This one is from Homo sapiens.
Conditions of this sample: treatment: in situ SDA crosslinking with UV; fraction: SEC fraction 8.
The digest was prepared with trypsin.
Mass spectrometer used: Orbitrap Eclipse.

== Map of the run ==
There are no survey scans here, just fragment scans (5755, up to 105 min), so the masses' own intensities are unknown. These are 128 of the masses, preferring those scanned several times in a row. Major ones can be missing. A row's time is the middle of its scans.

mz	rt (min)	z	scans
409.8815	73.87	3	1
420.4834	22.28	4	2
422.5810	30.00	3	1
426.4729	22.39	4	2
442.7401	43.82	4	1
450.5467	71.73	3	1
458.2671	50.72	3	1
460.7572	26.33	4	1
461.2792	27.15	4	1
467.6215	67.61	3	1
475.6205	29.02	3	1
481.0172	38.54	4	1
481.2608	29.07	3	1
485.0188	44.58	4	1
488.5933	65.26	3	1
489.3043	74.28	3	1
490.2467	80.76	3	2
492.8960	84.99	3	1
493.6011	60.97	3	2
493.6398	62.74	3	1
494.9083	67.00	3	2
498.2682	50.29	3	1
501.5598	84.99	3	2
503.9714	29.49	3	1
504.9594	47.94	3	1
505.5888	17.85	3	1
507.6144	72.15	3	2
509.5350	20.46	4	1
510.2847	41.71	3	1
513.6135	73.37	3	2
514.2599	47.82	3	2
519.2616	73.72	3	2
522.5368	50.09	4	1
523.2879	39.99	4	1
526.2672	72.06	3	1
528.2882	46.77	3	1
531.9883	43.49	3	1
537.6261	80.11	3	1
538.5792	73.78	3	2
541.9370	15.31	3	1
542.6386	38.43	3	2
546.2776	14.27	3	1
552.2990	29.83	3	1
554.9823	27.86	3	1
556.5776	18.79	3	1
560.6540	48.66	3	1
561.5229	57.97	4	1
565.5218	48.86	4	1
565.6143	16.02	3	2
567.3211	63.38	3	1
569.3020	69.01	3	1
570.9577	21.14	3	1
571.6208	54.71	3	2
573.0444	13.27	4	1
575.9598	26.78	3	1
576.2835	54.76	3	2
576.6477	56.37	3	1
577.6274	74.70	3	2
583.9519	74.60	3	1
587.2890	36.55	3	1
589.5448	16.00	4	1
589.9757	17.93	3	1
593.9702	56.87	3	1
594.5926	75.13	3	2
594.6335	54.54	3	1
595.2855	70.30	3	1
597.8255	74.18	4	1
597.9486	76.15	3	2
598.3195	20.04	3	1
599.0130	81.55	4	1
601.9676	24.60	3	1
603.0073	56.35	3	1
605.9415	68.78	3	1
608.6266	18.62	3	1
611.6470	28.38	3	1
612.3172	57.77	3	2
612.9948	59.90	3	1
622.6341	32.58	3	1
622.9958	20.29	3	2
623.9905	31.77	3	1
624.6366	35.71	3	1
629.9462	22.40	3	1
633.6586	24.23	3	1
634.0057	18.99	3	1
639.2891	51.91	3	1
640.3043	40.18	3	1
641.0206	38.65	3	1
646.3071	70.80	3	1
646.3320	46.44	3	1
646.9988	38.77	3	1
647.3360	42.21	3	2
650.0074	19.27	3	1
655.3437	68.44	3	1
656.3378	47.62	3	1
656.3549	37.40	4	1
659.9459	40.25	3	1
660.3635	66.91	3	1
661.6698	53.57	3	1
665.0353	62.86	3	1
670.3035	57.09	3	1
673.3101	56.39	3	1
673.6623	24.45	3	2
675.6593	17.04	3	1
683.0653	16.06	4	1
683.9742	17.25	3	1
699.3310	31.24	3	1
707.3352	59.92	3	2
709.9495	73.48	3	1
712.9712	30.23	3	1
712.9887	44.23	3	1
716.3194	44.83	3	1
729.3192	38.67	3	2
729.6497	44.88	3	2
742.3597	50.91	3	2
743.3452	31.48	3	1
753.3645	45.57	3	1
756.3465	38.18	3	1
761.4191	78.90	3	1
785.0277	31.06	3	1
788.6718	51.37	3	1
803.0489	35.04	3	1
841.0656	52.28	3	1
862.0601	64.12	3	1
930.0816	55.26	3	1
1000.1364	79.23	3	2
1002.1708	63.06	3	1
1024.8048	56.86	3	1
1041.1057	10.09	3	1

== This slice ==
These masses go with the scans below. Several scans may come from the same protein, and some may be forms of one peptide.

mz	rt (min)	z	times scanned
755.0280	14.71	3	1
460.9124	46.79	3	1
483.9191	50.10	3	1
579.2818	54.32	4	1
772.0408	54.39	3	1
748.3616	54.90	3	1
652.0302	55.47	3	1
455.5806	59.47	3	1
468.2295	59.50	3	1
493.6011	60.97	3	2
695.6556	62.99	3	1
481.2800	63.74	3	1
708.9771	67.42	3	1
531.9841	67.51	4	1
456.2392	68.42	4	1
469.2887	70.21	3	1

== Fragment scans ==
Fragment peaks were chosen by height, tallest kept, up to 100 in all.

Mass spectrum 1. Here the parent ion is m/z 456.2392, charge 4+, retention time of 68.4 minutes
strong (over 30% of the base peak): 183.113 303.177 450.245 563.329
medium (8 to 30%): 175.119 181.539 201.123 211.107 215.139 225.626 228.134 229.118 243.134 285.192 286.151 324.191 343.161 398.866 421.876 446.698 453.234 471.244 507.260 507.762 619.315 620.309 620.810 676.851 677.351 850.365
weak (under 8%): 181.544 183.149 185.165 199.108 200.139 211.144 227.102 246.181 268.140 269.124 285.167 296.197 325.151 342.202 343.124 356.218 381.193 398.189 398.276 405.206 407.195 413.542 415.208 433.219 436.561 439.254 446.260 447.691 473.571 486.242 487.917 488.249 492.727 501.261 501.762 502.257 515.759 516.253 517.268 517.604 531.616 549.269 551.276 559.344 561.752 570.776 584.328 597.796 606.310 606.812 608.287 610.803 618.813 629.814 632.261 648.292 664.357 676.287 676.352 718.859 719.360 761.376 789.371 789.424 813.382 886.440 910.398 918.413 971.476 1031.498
First choice: none found

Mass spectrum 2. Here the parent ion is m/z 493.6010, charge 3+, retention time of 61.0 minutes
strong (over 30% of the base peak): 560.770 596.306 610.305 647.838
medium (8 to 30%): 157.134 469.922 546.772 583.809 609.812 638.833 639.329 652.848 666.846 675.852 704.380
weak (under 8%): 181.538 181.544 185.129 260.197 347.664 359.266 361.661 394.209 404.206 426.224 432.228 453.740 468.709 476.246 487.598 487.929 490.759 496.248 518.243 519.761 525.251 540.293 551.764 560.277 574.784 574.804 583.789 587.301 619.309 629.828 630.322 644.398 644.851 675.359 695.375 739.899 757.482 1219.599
First choice: unknown

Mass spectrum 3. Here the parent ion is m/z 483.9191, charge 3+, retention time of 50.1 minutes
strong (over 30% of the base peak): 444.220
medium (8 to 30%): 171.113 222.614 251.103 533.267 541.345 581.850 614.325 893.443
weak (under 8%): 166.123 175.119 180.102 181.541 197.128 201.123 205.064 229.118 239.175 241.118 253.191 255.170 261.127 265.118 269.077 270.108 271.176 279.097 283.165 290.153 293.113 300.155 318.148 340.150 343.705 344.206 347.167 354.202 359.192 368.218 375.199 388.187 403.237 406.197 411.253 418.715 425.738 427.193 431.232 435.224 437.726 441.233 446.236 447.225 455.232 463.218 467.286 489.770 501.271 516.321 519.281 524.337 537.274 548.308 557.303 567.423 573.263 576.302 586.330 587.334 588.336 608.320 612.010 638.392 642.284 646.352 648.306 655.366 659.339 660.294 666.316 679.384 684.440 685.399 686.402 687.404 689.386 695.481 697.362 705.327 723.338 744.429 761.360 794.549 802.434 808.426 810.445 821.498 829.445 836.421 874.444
First choice: AVEYLLM[Oxidation]GIPGDR (99%)
Protein: UV excision repair protein RAD23 homolog B (RAD23B, P54727)
Fragment ions: 175.119 = y(1) | 347.167 = y(3) | 444.220 = y(4) | 222.614 = y(4)(2+) | 557.303 = y(5) | 614.325 = y(6) | 761.360 = y(7) | 874.444 = y(8) | 437.726 = y(8)(2+) | 171.113 = b(2) | 300.155 = b(3) | 463.218 = b(4) | 576.302 = b(5) | 689.386 = b(6) | 836.421 = b(7) | 893.443 = b(8) | 427.193 = y(4)-NH3 | 697.362 = y(7)-CH4SO | 810.445 = y(8)-CH4SO | 829.445 = b(8)-CH4SO | 435.224 = a(4) | 548.308 = a(5) | 808.426 = a(7) | 201.123 = internal VE-CO | 205.064 = internal M[Oxidation]G | 229.118 = internal VE | 261.127 = internal LM[Oxidation] | 265.118 = internal EY-CO | 270.108 = internal PGD | 293.113 = internal EY | 318.148 = internal LM[Oxidation]G | 388.187 = internal EYL-H2O | 406.197 = internal EYL | 431.232 = internal LLM[Oxidation]G | 519.281 = internal EYLL | 537.274 = internal YLLM[Oxidation]

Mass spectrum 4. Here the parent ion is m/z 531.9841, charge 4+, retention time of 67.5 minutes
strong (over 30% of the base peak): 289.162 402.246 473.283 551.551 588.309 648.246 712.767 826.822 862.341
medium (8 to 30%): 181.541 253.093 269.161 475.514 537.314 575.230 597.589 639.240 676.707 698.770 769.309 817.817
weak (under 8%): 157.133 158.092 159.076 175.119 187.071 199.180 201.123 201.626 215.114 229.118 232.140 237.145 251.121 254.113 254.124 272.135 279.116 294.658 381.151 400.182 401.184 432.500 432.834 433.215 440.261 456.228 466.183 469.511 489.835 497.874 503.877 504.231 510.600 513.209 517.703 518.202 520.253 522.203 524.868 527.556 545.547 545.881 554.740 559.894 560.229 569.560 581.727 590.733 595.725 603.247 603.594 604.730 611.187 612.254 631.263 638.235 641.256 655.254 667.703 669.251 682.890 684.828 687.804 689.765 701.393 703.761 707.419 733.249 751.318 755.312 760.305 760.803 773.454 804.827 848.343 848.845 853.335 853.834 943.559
First choice: DHQPC[Carbamidomethyl]IIFMDEIDAIGGR plus a calcium ion in place of two protons (+37.947 Da), site not determined (90%)
Protein: 26S proteasome regulatory subunit 10B (PSMC6, P62333)
Fragment ions: 175.119 = y(1) | 232.140 = y(2) | 289.162 = y(3) | 402.246 = y(4) | 201.626 = y(4)(2+) | 473.283 = y(5) | 237.145 = y(5)(2+) | 588.309 = y(6) | 294.658 = y(6)(2+) | 701.393 = y(7) | 631.263 = y(11)(2+) | 687.804 = y(12)(2+) | 253.093 = b(2) | 381.151 = b(3) | 638.235 = b(5) | 751.318 = b(6) | 648.246 = b(10)(2+) | 712.767 = b(11)(2+) | 769.309 = b(12)(2+) | 826.822 = b(13)(2+) | 862.341 = b(14)(2+) | 158.092 = y(1)-NH3 | 215.114 = y(2)-NH3 | 272.135 = y(3)-NH3 | 639.240 = b(10)-H2O(2+) | 703.761 = b(11)-H2O(2+) | 760.305 = b(12)-H2O(2+) | 760.803 = b(12)-NH3(2+) | 817.817 = b(13)-H2O(2+) | 853.335 = b(14)-H2O(2+) | 853.834 = b(14)-NH3(2+) | 159.076 = internal DA-CO | 187.071 = internal DA | 201.123 = internal ID-CO | 229.118 = internal ID | 251.121 = internal FM-CO | 279.116 = internal FM

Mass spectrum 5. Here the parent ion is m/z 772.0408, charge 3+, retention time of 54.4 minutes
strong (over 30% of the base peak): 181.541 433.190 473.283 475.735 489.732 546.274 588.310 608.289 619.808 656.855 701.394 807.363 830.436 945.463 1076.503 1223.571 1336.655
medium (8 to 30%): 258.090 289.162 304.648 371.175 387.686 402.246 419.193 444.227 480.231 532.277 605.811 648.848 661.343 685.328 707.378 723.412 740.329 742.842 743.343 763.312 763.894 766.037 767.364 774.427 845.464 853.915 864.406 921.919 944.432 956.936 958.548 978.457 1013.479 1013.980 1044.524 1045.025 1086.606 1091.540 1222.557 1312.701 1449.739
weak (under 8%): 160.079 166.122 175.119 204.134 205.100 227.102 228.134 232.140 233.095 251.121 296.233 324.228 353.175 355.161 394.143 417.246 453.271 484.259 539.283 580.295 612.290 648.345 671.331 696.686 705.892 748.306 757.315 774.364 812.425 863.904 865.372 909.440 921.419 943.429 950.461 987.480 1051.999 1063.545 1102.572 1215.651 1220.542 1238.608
Against scan 4, this peptide measures about 189.19 Da heavier. Shared peaks include that scan's y(1), y(2), y(3), y(4), y(5), y(6) and y(7). Moved by the same mass, divided by the ion's charge: scan 4's b(10)(2+) to 742.842 (b(12)(2+) here), b(11)(2+) to 807.363 (b(13)(2+) here), b(12)(2+) to 863.904 (b(14)(2+) here), b(13)(2+) to 921.419 (b(15)(2+) here), b(14)(2+) to 956.936 (b(16)(2+) here).
First choice: ARDHQPC[Carbamidomethyl]IIFMDEIDAIGGR (99%)
Protein: 26S proteasome regulatory subunit 10B (PSMC6, P62333)
Fragment ions: 175.119 = y(1) | 232.140 = y(2) | 289.162 = y(3) | 402.246 = y(4) | 473.283 = y(5) | 588.310 = y(6) | 701.394 = y(7) | 830.436 = y(8) | 945.463 = y(9) | 1076.503 = y(10) | 1223.571 = y(11) | 612.290 = y(11)(2+) | 1336.655 = y(12) | 1449.739 = y(13) | 853.915 = y(15)(2+) | 480.231 = b(4) | 608.289 = b(5) | 304.648 = b(5)(2+) | 353.175 = b(6)(2+) | 865.372 = b(7) | 433.190 = b(7)(2+) | 978.457 = b(8) | 489.732 = b(8)(2+) | 1091.540 = b(9) | 546.274 = b(9)(2+) | 1238.608 = b(10) | 619.808 = b(10)(2+) | 685.328 = b(11)(2+) | 742.842 = b(12)(2+) | 807.363 = b(13)(2+) | 863.904 = b(14)(2+) | 921.419 = b(15)(2+) | 956.936 = b(16)(2+) | 1013.479 = b(17)(2+) | 812.425 = y(8)-H2O | 580.295 = a(5) | 950.461 = a(8) | 1063.545 = a(9) | 766.037 = precursor-H2O(3+) | 228.134 = internal IGG | 258.090 = internal PC[Carbamidomethyl] | 371.175 = internal PC[Carbamidomethyl]I | 394.143 = internal FMD | 484.259 = internal PC[Carbamidomethyl]II | 743.343 = b(12)(2+) iso1 | 921.919 = b(15)(2+) iso1 | 1013.980 = b(17)(2+) iso1

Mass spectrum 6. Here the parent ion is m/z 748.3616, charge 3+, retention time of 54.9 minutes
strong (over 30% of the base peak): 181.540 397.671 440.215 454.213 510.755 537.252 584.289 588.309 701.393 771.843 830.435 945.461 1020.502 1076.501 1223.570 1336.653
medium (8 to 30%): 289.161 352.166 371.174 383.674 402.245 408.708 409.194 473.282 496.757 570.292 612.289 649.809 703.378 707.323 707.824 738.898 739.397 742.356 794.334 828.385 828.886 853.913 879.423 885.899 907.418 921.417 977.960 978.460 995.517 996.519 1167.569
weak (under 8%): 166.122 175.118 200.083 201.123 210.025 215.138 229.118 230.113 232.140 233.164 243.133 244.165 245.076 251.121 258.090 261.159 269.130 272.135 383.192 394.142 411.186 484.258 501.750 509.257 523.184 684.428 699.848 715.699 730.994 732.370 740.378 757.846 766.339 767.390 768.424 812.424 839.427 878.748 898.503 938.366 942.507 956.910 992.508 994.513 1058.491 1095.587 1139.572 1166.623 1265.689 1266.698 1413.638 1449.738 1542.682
Compared with scan 5, this peptide measures about 71.04 Da lighter. The peaks in common include that scan's y(8), y(9), y(10), y(11), y(11)(2+), y(12), y(13) and y(15)(2+). Shifted by that mass, divided by the ion's charge: scan 5's b(4) to 409.194 (b(3) here), b(5) to 537.252 (b(4) here), b(5)(2+) to 269.130 (b(4)(2+) here), b(7) to 794.334 (b(6) here), b(7)(2+) to 397.671 (b(6)(2+) here).
First choice: RDHQPC[Carbamidomethyl]IIFMDEIDAIGGR (99%)
Protein: 26S proteasome regulatory subunit 10B (PSMC6, P62333)
Fragment ions: 175.118 = y(1) | 232.140 = y(2) | 289.161 = y(3) | 402.245 = y(4) | 473.282 = y(5) | 588.309 = y(6) | 701.393 = y(7) | 830.435 = y(8) | 945.461 = y(9) | 1076.501 = y(10) | 1223.570 = y(11) | 612.289 = y(11)(2+) | 1336.653 = y(12) | 1449.738 = y(13) | 853.913 = y(15)(2+) | 272.135 = b(2) | 409.194 = b(3) | 537.252 = b(4) | 269.130 = b(4)(2+) | 794.334 = b(6) | 397.671 = b(6)(2+) | 907.418 = b(7) | 454.213 = b(7)(2+) | 1020.502 = b(8) | 510.755 = b(8)(2+) | 1167.569 = b(9) | 584.289 = b(9)(2+) | 649.809 = b(10)(2+) | 1413.638 = b(11) | 707.323 = b(11)(2+) | 1542.682 = b(12) | 771.843 = b(12)(2+) | 828.385 = b(13)(2+) | 885.899 = b(14)(2+) | 921.417 = b(15)(2+) | 977.960 = b(16)(2+) | 812.424 = y(8)-H2O | 1058.491 = y(10)-H2O | 501.750 = b(8)-H2O(2+) | 509.257 = a(4) | 766.339 = a(6) | 879.423 = a(7) | 992.508 = a(8) | 1139.572 = a(9) | 742.356 = precursor-H2O(3+) | 201.123 = internal ID-CO | 215.138 = internal EI-CO | 229.118 = internal ID | 233.164 = internal IF-CO | 243.133 = internal EI | 245.076 = internal DE | 258.090 = internal PC[Carbamidomethyl] | 261.159 = internal IF | 371.174 = internal PC[Carbamidomethyl]I | 394.142 = internal FMD | 484.258 = internal PC[Carbamidomethyl]II | 523.184 = internal FMDE | 707.824 = b(11)(2+) iso1 | 828.886 = b(13)(2+) iso1 | 978.460 = b(16)(2+) iso1

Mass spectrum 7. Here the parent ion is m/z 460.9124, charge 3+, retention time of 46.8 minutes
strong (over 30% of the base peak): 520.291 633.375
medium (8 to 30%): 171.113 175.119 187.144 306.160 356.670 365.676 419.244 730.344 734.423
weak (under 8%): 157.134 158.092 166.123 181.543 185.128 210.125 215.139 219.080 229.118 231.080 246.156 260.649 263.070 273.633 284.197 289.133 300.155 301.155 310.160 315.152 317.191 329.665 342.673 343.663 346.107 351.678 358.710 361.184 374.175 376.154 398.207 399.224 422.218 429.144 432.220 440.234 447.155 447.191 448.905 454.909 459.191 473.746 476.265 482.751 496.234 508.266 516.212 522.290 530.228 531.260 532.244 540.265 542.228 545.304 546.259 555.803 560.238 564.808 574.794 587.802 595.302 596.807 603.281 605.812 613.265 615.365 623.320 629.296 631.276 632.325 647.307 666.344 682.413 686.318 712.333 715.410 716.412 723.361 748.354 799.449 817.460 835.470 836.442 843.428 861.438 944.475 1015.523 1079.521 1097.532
First choice: VALDM[Oxidation]TTLTIMR (99%)
Protein: 26S proteasome regulatory subunit 10B (PSMC6, P62333)
Fragment ions: 175.119 = y(1) | 306.160 = y(2) | 419.244 = y(3) | 210.125 = y(3)(2+) | 520.291 = y(4) | 260.649 = y(4)(2+) | 633.375 = y(5) | 317.191 = y(5)(2+) | 734.423 = y(6) | 835.470 = y(7) | 1097.532 = y(9) | 605.812 = y(10)(2+) | 171.113 = b(2) | 284.197 = b(3) | 399.224 = b(4) | 546.259 = b(5) | 647.307 = b(6) | 748.354 = b(7) | 861.438 = b(8) | 158.092 = y(1)-NH3 | 289.133 = y(2)-NH3 | 615.365 = y(5)-H2O | 716.412 = y(6)-H2O | 358.710 = y(6)-H2O(2+) | 817.460 = y(7)-H2O | 482.751 = y(8)-H2O(2+) | 1079.521 = y(9)-H2O | 540.265 = y(9)-H2O(2+) | 596.807 = y(10)-H2O(2+) | 632.325 = y(11)-H2O(2+) | 629.296 = b(6)-H2O | 730.344 = b(7)-H2O | 843.428 = b(8)-H2O | 944.475 = b(9)-H2O | 454.909 = precursor-H2O(3+) | 157.134 = internal AL-CO | 185.128 = internal AL | 187.144 = internal TL-CO | 215.139 = internal TL | 229.118 = internal LD | 263.070 = internal DM[Oxidation] | 300.155 = internal ALD | 376.154 = internal LDM[Oxidation] | 447.191 = internal ALDM[Oxidation]

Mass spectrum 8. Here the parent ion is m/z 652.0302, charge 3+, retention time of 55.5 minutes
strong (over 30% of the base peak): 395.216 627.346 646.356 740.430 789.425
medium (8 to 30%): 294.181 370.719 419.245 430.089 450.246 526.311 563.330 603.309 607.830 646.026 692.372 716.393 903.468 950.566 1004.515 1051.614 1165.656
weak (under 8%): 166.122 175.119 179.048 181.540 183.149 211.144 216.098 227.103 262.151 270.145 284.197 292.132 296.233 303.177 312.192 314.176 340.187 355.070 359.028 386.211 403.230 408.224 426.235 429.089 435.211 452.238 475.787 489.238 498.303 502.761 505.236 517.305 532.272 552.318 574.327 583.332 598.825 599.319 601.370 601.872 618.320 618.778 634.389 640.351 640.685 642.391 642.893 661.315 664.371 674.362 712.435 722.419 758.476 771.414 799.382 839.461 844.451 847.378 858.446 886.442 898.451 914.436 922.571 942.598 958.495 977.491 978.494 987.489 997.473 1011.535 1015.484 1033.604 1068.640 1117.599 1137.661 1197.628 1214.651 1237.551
First choice: REVIELPLTNPELFQR (99%)
Protein: 26S proteasome regulatory subunit 10B (PSMC6, P62333)
Fragment ions: 175.119 = y(1) | 303.177 = y(2) | 450.246 = y(3) | 563.330 = y(4) | 692.372 = y(5) | 789.425 = y(6) | 395.216 = y(6)(2+) | 903.468 = y(7) | 452.238 = y(7)(2+) | 1004.515 = y(8) | 502.761 = y(8)(2+) | 1117.599 = y(9) | 1214.651 = y(10) | 607.830 = y(10)(2+) | 664.371 = y(11)(2+) | 498.303 = b(4) | 627.346 = b(5) | 314.176 = b(5)(2+) | 740.430 = b(6) | 370.719 = b(6)(2+) | 419.245 = b(7)(2+) | 950.566 = b(8) | 475.787 = b(8)(2+) | 1051.614 = b(9) | 526.311 = b(9)(2+) | 1165.656 = b(10) | 583.332 = b(10)(2+) | 674.362 = y(5)-H2O | 771.414 = y(6)-H2O | 386.211 = y(6)-H2O(2+) | 886.442 = y(7)-NH3 | 987.489 = y(8)-NH3 | 1197.628 = y(10)-NH3 | 598.825 = y(10)-H2O(2+) | 599.319 = y(10)-NH3(2+) | 722.419 = b(6)-H2O | 1033.604 = b(9)-H2O | 517.305 = b(9)-H2O(2+) | 574.327 = b(10)-H2O(2+) | 712.435 = a(6) | 922.571 = a(8) | 1137.661 = a(10) | 646.026 = precursor-H2O(3+) | 646.356 = precursor-NH3(3+) | 183.149 = internal LP-CO | 211.144 = internal LP | 216.098 = internal TN | 227.103 = internal PE | 294.181 = internal PLT-H2O | 312.192 = internal PLT | 340.187 = internal ELP | 426.235 = internal PLTN

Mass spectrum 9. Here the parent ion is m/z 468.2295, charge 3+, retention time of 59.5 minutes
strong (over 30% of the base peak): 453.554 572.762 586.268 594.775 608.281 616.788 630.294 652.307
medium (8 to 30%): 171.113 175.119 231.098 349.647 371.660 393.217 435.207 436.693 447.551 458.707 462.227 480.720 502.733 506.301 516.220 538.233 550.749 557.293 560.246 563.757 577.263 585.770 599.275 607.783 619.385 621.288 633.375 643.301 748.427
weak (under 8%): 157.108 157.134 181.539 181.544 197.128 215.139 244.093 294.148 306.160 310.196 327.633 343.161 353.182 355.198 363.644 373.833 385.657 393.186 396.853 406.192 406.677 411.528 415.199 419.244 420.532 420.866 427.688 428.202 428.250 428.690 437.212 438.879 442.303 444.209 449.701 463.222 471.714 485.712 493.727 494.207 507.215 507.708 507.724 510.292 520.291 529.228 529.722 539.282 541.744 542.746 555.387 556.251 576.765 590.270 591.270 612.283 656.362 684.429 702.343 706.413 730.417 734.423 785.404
First choice: unidentified

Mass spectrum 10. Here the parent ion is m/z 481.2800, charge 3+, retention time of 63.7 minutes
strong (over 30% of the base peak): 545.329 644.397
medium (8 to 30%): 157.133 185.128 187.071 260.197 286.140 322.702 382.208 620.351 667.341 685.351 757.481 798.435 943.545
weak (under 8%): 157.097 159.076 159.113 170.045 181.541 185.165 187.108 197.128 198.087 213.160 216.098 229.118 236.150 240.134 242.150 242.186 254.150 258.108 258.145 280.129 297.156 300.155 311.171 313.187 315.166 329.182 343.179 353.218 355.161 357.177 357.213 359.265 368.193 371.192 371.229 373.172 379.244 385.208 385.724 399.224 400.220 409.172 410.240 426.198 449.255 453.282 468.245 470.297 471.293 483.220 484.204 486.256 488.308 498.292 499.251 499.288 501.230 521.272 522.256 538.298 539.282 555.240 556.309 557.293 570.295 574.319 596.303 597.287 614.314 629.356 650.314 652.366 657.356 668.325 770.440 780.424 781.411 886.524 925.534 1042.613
First choice: ALQSVGQ[Deamidated]IVGEVLK (99%)
Protein: 26S proteasome regulatory subunit 10B (PSMC6, P62333)
Fragment ions: 260.197 = y(2) | 359.265 = y(3) | 488.308 = y(4) | 545.329 = y(5) | 644.397 = y(6) | 322.702 = y(6)(2+) | 757.481 = y(7) | 379.244 = y(7)(2+) | 886.524 = y(8) | 943.545 = y(9) | 1042.613 = y(10) | 629.356 = y(12)(2+) | 185.128 = b(2) | 313.187 = b(3) | 400.220 = b(4) | 499.288 = b(5) | 556.309 = b(6) | 685.351 = b(7) | 798.435 = b(8) | 242.186 = y(2)-H2O | 470.297 = y(4)-H2O | 925.534 = y(9)-H2O | 620.351 = y(12)-H2O(2+) | 382.208 = b(4)-H2O | 538.298 = b(6)-H2O | 539.282 = b(6)-NH3 | 667.341 = b(7)-H2O | 668.325 = b(7)-NH3 | 780.424 = b(8)-H2O | 781.411 = b(8)-NH3 | 157.133 = a(2) | 471.293 = a(5) | 657.356 = a(7) | 770.440 = a(8) | 157.097 = internal VG | 159.076 = internal GQ[Deamidated]-CO | 159.113 = internal SV-CO | 185.165 = internal IV-CO | 187.071 = internal GQ[Deamidated] | 187.108 = internal SV | 198.087 = internal QS-H2O | 213.160 = internal IV | 216.098 = internal QS | 229.118 = internal EV | 242.150 = internal LQ | 286.140 = internal VGQ[Deamidated] | 297.156 = internal QSV-H2O | 300.155 = internal GQ[Deamidated]I | 311.171 = internal LQS-H2O | 315.166 = internal QSV | 329.182 = internal LQS | 373.172 = internal SVGQ[Deamidated] | 385.208 = internal VGEV | 399.224 = internal VGQ[Deamidated]I

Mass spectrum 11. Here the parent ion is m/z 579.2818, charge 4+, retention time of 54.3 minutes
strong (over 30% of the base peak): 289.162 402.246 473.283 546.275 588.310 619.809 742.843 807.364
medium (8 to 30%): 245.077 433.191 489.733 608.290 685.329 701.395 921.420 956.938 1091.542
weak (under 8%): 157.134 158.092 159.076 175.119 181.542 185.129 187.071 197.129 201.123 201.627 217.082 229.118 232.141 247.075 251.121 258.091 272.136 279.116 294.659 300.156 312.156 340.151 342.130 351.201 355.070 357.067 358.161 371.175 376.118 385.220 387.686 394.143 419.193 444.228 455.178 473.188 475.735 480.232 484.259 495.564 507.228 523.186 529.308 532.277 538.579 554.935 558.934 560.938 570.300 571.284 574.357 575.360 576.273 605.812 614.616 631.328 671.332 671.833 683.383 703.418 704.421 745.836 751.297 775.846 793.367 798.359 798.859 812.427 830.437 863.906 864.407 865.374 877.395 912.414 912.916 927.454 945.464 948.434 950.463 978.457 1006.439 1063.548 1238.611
The same neutral mass as scan 5, at another charge and at about the same time. Recurring here: that scan's y(2), y(3), y(4), y(5), y(6), y(7), y(8) and y(9).
First choice: ARDHQPC[Carbamidomethyl]IIFMDEIDAIGGR (99%)
Protein: 26S proteasome regulatory subunit 10B (PSMC6, P62333)
Fragment ions: 175.119 = y(1) | 232.141 = y(2) | 289.162 = y(3) | 402.246 = y(4) | 201.627 = y(4)(2+) | 473.283 = y(5) | 588.310 = y(6) | 294.659 = y(6)(2+) | 701.395 = y(7) | 351.201 = y(7)(2+) | 830.437 = y(8) | 945.464 = y(9) | 480.232 = b(4) | 608.290 = b(5) | 865.374 = b(7) | 433.191 = b(7)(2+) | 978.457 = b(8) | 489.733 = b(8)(2+) | 1091.542 = b(9) | 546.275 = b(9)(2+) | 1238.611 = b(10) | 619.809 = b(10)(2+) | 685.329 = b(11)(2+) | 742.843 = b(12)(2+) | 495.564 = b(12)(3+) | 807.364 = b(13)(2+) | 538.579 = b(13)(3+) | 863.906 = b(14)(2+) | 576.273 = b(14)(3+) | 921.420 = b(15)(2+) | 614.616 = b(15)(3+) | 956.938 = b(16)(2+) | 158.092 = y(1)-NH3 | 272.136 = y(3)-NH3 | 385.220 = y(4)-NH3 | 570.300 = y(6)-H2O | 571.284 = y(6)-NH3 | 683.383 = y(7)-H2O | 812.427 = y(8)-H2O | 927.454 = y(9)-H2O | 798.359 = b(13)-H2O(2+) | 912.414 = b(15)-H2O(2+) | 948.434 = b(16)-NH3(2+) | 950.463 = a(8) | 1063.548 = a(9) | 157.134 = internal AI-CO | 159.076 = internal DA-CO | 185.129 = internal AI | 187.071 = internal DA | 201.123 = internal ID-CO | 217.082 = internal DE-CO | 229.118 = internal ID | 245.077 = internal DE | 247.075 = internal MD | 251.121 = internal FM-CO | 258.091 = internal PC[Carbamidomethyl] | 279.116 = internal FM | 300.156 = internal IDA | 340.151 = internal DEI-H2O | 358.161 = internal DEI | 371.175 = internal PC[Carbamidomethyl]I | 376.118 = internal MDE | 394.143 = internal FMD | 473.188 = internal DEID | 484.259 = internal PC[Carbamidomethyl]II | 507.228 = internal IFMD | 523.186 = internal FMDE | 631.328 = internal PC[Carbamidomethyl]IIF | 798.859 = b(13)-H2O(2+) iso1 | 864.407 = b(14)(2+) iso1 | 912.916 = b(15)-H2O(2+) iso1

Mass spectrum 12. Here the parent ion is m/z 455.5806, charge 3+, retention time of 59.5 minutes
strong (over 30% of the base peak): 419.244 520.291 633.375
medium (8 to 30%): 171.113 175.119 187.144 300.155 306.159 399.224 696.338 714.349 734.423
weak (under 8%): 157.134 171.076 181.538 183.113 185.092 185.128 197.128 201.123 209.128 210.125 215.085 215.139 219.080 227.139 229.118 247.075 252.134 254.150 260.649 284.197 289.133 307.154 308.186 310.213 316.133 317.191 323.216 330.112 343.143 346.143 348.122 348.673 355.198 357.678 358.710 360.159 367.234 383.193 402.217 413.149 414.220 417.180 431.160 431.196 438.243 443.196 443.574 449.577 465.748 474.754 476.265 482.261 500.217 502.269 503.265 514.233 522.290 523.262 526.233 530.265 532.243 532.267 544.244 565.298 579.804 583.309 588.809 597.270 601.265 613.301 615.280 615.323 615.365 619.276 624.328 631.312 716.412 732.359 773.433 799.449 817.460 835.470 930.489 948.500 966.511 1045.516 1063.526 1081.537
Compared with scan 7, the neutral mass is about 16.00 Da lighter. The peaks in common include that scan's y(3), y(3)(2+), y(4), y(4)(2+), y(5), y(5)(2+), y(6) and y(7). Moved by the same mass: scan 7's b(5) to 530.265, b(6) to 631.312, b(7) to 732.359, y(9) to 1081.537.
First choice: VALDMTTLTIMR (99%)
Protein: 26S proteasome regulatory subunit 10B (PSMC6, P62333)
Fragment ions: 175.119 = y(1) | 306.159 = y(2) | 419.244 = y(3) | 210.125 = y(3)(2+) | 520.291 = y(4) | 260.649 = y(4)(2+) | 633.375 = y(5) | 317.191 = y(5)(2+) | 734.423 = y(6) | 835.470 = y(7) | 966.511 = y(8) | 1081.537 = y(9) | 171.113 = b(2) | 284.197 = b(3) | 399.224 = b(4) | 530.265 = b(5) | 631.312 = b(6) | 732.359 = b(7) | 289.133 = y(2)-NH3 | 402.217 = y(3)-NH3 | 503.265 = y(4)-NH3 | 252.134 = y(4)-NH3(2+) | 615.365 = y(5)-H2O | 308.186 = y(5)-H2O(2+) | 716.412 = y(6)-H2O | 358.710 = y(6)-H2O(2+) | 817.460 = y(7)-H2O | 948.500 = y(8)-H2O | 474.754 = y(8)-H2O(2+) | 1063.526 = y(9)-H2O | 532.267 = y(9)-H2O(2+) | 588.809 = y(10)-H2O(2+) | 624.328 = y(11)-H2O(2+) | 613.301 = b(6)-H2O | 714.349 = b(7)-H2O | 502.269 = a(5) | 449.577 = precursor-H2O(3+) | 157.134 = internal AL-CO | 185.128 = internal AL | 187.144 = internal TL-CO | 197.128 = internal TL-H2O | 201.123 = internal LD-CO | 215.139 = internal TL | 219.080 = internal DM-CO | 229.118 = internal LD | 247.075 = internal DM | 300.155 = internal ALD | 330.112 = internal DMT-H2O | 348.122 = internal DMT | 360.159 = internal LDM | 431.196 = internal ALDM

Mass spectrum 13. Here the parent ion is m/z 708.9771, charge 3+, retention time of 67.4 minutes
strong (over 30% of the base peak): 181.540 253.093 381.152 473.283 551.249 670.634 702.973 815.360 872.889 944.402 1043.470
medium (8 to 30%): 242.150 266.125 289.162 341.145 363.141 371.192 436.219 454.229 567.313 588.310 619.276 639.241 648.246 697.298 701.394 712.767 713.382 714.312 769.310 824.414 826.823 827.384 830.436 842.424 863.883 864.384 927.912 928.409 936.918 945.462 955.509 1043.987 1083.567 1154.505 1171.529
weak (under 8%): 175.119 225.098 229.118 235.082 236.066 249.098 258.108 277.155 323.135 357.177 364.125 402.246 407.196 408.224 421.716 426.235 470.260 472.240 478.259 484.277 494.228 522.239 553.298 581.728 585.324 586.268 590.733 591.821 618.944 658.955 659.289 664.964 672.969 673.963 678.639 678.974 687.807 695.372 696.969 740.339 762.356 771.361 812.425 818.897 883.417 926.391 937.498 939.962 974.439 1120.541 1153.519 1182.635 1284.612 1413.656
First choice: no confident match

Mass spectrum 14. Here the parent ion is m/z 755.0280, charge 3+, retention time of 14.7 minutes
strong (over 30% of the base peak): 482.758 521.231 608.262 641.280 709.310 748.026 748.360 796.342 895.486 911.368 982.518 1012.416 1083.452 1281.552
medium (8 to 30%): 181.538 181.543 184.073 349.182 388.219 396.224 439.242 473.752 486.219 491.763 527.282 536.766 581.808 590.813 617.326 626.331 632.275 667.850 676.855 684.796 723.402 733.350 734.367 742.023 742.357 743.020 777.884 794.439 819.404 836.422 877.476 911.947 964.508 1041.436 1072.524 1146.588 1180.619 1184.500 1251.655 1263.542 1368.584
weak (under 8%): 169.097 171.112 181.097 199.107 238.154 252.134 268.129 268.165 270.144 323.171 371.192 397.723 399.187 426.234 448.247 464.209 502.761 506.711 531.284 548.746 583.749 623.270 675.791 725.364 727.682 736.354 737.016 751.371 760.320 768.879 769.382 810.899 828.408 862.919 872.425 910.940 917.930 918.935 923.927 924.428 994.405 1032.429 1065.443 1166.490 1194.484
First choice: KPAETPVATSPTATDSTSGDSSR (99%)
Protein: UV excision repair protein RAD23 homolog B (RAD23B, P54727)
Fragment ions: 349.182 = y(3) | 464.209 = y(4) | 521.231 = y(5) | 608.262 = y(6) | 709.310 = y(7) | 796.342 = y(8) | 911.368 = y(9) | 1012.416 = y(10) | 506.711 = y(10)(2+) | 1083.452 = y(11) | 1184.500 = y(12) | 1281.552 = y(13) | 641.280 = y(13)(2+) | 1368.584 = y(14) | 684.796 = y(14)(2+) | 426.234 = b(4) | 527.282 = b(5) | 723.402 = b(7) | 794.439 = b(8) | 397.723 = b(8)(2+) | 895.486 = b(9) | 448.247 = b(9)(2+) | 982.518 = b(10) | 491.763 = b(10)(2+) | 1180.619 = b(12) | 590.813 = b(12)(2+) | 1251.655 = b(13) | 626.331 = b(13)(2+) | 676.855 = b(14)(2+) | 734.367 = b(15)(2+) | 777.884 = b(16)(2+) | 828.408 = b(17)(2+) | 994.405 = y(10)-H2O | 1065.443 = y(11)-H2O | 1166.490 = y(12)-H2O | 583.749 = y(12)-H2O(2+) | 1263.542 = y(13)-H2O | 632.275 = y(13)-H2O(2+) | 675.791 = y(14)-H2O(2+) | 877.476 = b(9)-H2O | 439.242 = b(9)-H2O(2+) | 964.508 = b(10)-H2O | 482.758 = b(10)-H2O(2+) | 531.284 = b(11)-H2O(2+) | 581.808 = b(12)-H2O(2+) | 617.326 = b(13)-H2O(2+) | 667.850 = b(14)-H2O(2+) | 725.364 = b(15)-H2O(2+) | 768.879 = b(16)-H2O(2+) | 819.404 = b(17)-H2O(2+) | 862.919 = b(18)-H2O(2+) | 169.097 = internal PA | 171.112 = internal VA | 181.097 = internal TP-H2O | 199.107 = internal TP | 252.134 = internal PTA-H2O | 268.165 = internal PVA | 270.144 = internal PTA | 371.192 = internal PTAT | 399.187 = internal PAET | 486.219 = internal PTATD | 769.382 = b(16)-H2O(2+) iso1

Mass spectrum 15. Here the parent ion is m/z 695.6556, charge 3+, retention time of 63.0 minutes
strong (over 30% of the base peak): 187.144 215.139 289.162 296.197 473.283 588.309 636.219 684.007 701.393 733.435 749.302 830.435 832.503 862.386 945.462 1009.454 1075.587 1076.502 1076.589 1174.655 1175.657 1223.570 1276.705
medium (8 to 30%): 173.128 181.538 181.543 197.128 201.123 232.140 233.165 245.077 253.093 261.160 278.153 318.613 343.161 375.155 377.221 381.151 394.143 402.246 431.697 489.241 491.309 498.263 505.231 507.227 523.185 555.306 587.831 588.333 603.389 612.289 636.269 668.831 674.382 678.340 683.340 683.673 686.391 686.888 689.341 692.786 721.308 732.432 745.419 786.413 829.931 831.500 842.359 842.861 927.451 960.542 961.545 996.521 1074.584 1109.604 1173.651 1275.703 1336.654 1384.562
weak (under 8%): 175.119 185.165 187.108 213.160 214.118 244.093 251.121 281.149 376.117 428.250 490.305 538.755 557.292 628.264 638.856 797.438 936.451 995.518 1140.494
First choice: DHQPC[Carbamidomethyl]IIFM[Oxidation]D[Dehydrated]EIDAIGGR (20%) / DHQP[Oxidation]C[Carbamidomethyl]IIFMD[Dehydrated]EIDAIGGR (5%) / another sequence or form (75%)
Localization is not certain.
Protein: 26S proteasome regulatory subunit 10B (PSMC6, P62333), if the peptide is right
Fragment ions, taking the likeliest candidate: 175.119 = y(1) | 232.140 = y(2) | 289.162 = y(3) | 402.246 = y(4) | 473.283 = y(5) | 588.309 = y(6) | 701.393 = y(7) | 830.435 = y(8) | 927.451 = y(9) | 253.093 = b(2) | 381.151 = b(3) | 628.264 = b(10)(2+) | 1384.562 = b(11) | 692.786 = b(11)(2+) | 842.359 = b(14)(2+) | 1140.494 = b(9)-H2O | 842.861 = b(14)(2+) iso1

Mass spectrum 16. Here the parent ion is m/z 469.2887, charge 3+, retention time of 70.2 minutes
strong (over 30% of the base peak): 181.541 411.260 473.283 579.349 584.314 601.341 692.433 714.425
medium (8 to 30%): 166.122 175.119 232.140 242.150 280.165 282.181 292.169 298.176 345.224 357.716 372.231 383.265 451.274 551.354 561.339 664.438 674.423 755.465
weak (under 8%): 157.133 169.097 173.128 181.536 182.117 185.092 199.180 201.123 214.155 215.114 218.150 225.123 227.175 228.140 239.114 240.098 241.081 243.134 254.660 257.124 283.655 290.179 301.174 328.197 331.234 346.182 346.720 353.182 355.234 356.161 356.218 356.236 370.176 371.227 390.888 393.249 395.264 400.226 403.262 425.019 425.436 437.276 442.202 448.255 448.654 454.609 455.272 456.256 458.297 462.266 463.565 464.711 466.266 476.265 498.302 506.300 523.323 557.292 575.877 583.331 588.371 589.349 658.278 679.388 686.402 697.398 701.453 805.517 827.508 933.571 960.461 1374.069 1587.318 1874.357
First choice: PSLLPALLQQIGR (99%)
Protein: UV excision repair protein RAD23 homolog B (RAD23B, P54727)
Fragment ions: 175.119 = y(1) | 232.140 = y(2) | 345.224 = y(3) | 473.283 = y(4) | 601.341 = y(5) | 301.174 = y(5)(2+) | 714.425 = y(6) | 357.716 = y(6)(2+) | 827.508 = y(7) | 498.302 = y(9)(2+) | 185.092 = b(2) | 298.176 = b(3) | 411.260 = b(4) | 579.349 = b(6) | 692.433 = b(7) | 805.517 = b(8) | 933.571 = b(9) | 215.114 = y(2)-NH3 | 328.197 = y(3)-NH3 | 455.272 = y(4)-H2O | 456.256 = y(4)-NH3 | 584.314 = y(5)-NH3 | 697.398 = y(6)-NH3 | 280.165 = b(3)-H2O | 393.249 = b(4)-H2O | 561.339 = b(6)-H2O | 674.423 = b(7)-H2O | 383.265 = a(4) | 551.354 = a(6) | 664.438 = a(7) | 169.097 = internal PA | 173.128 = internal SL-CO | 199.180 = internal LL-CO | 201.123 = internal SL | 214.155 = internal LQ-CO | 227.175 = internal LL | 242.150 = internal LQ | 257.124 = internal QQ | 282.181 = internal LPA | 355.234 = internal LLQ | 395.264 = internal LLPA | 523.323 = internal PALLQ

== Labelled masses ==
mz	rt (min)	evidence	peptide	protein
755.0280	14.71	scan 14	KPAETPVATSPTATDSTSGDSSR	RAD23B
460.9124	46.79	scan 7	VALDM[Oxidation]TTLTIMR	PSMC6
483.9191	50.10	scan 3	AVEYLLM[Oxidation]GIPGDR	RAD23B
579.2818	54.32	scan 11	ARDHQPC[Carbamidomethyl]IIFMDEIDAIGGR	PSMC6
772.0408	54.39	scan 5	ARDHQPC[Carbamidomethyl]IIFMDEIDAIGGR	PSMC6
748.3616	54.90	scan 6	RDHQPC[Carbamidomethyl]IIFMDEIDAIGGR	PSMC6
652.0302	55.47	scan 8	REVIELPLTNPELFQR	PSMC6
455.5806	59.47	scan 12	VALDMTTLTIMR	PSMC6
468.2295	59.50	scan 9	unknown	-
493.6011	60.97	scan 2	unknown	-
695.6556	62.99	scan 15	DHQPC[Carbamidomethyl]IIFM[Oxidation]D[Dehydrated]EIDAIGGR (only a guess)	PSMC6, if the peptide is right
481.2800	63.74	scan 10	ALQSVGQ[Deamidated]IVGEVLK	PSMC6
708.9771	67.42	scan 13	unknown	-
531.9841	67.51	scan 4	DHQPC[Carbamidomethyl]IIFMDEIDAIGGR with a calcium ion in place of two protons (+37.947 Da) (unlocalised)	PSMC6
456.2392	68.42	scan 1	unknown	-
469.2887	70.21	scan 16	PSLLPALLQQIGR	RAD23B

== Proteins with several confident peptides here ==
- Scans 3, 14 and 16: 3 peptides of UV excision repair protein RAD23 homolog B (RAD23B, P54727). These scans cover residues 151-173, 221-233 and 296-308 of its 409 residues.
- Scans 4, 5, 6, 7, 8, 10, 11 and 12: 6 peptides of 26S proteasome regulatory subunit 10B (PSMC6, P62333). These scans cover residues 49-62, 98-109, 146-161 and 222-241 of its 389 residues. Scan 15 may belong here too.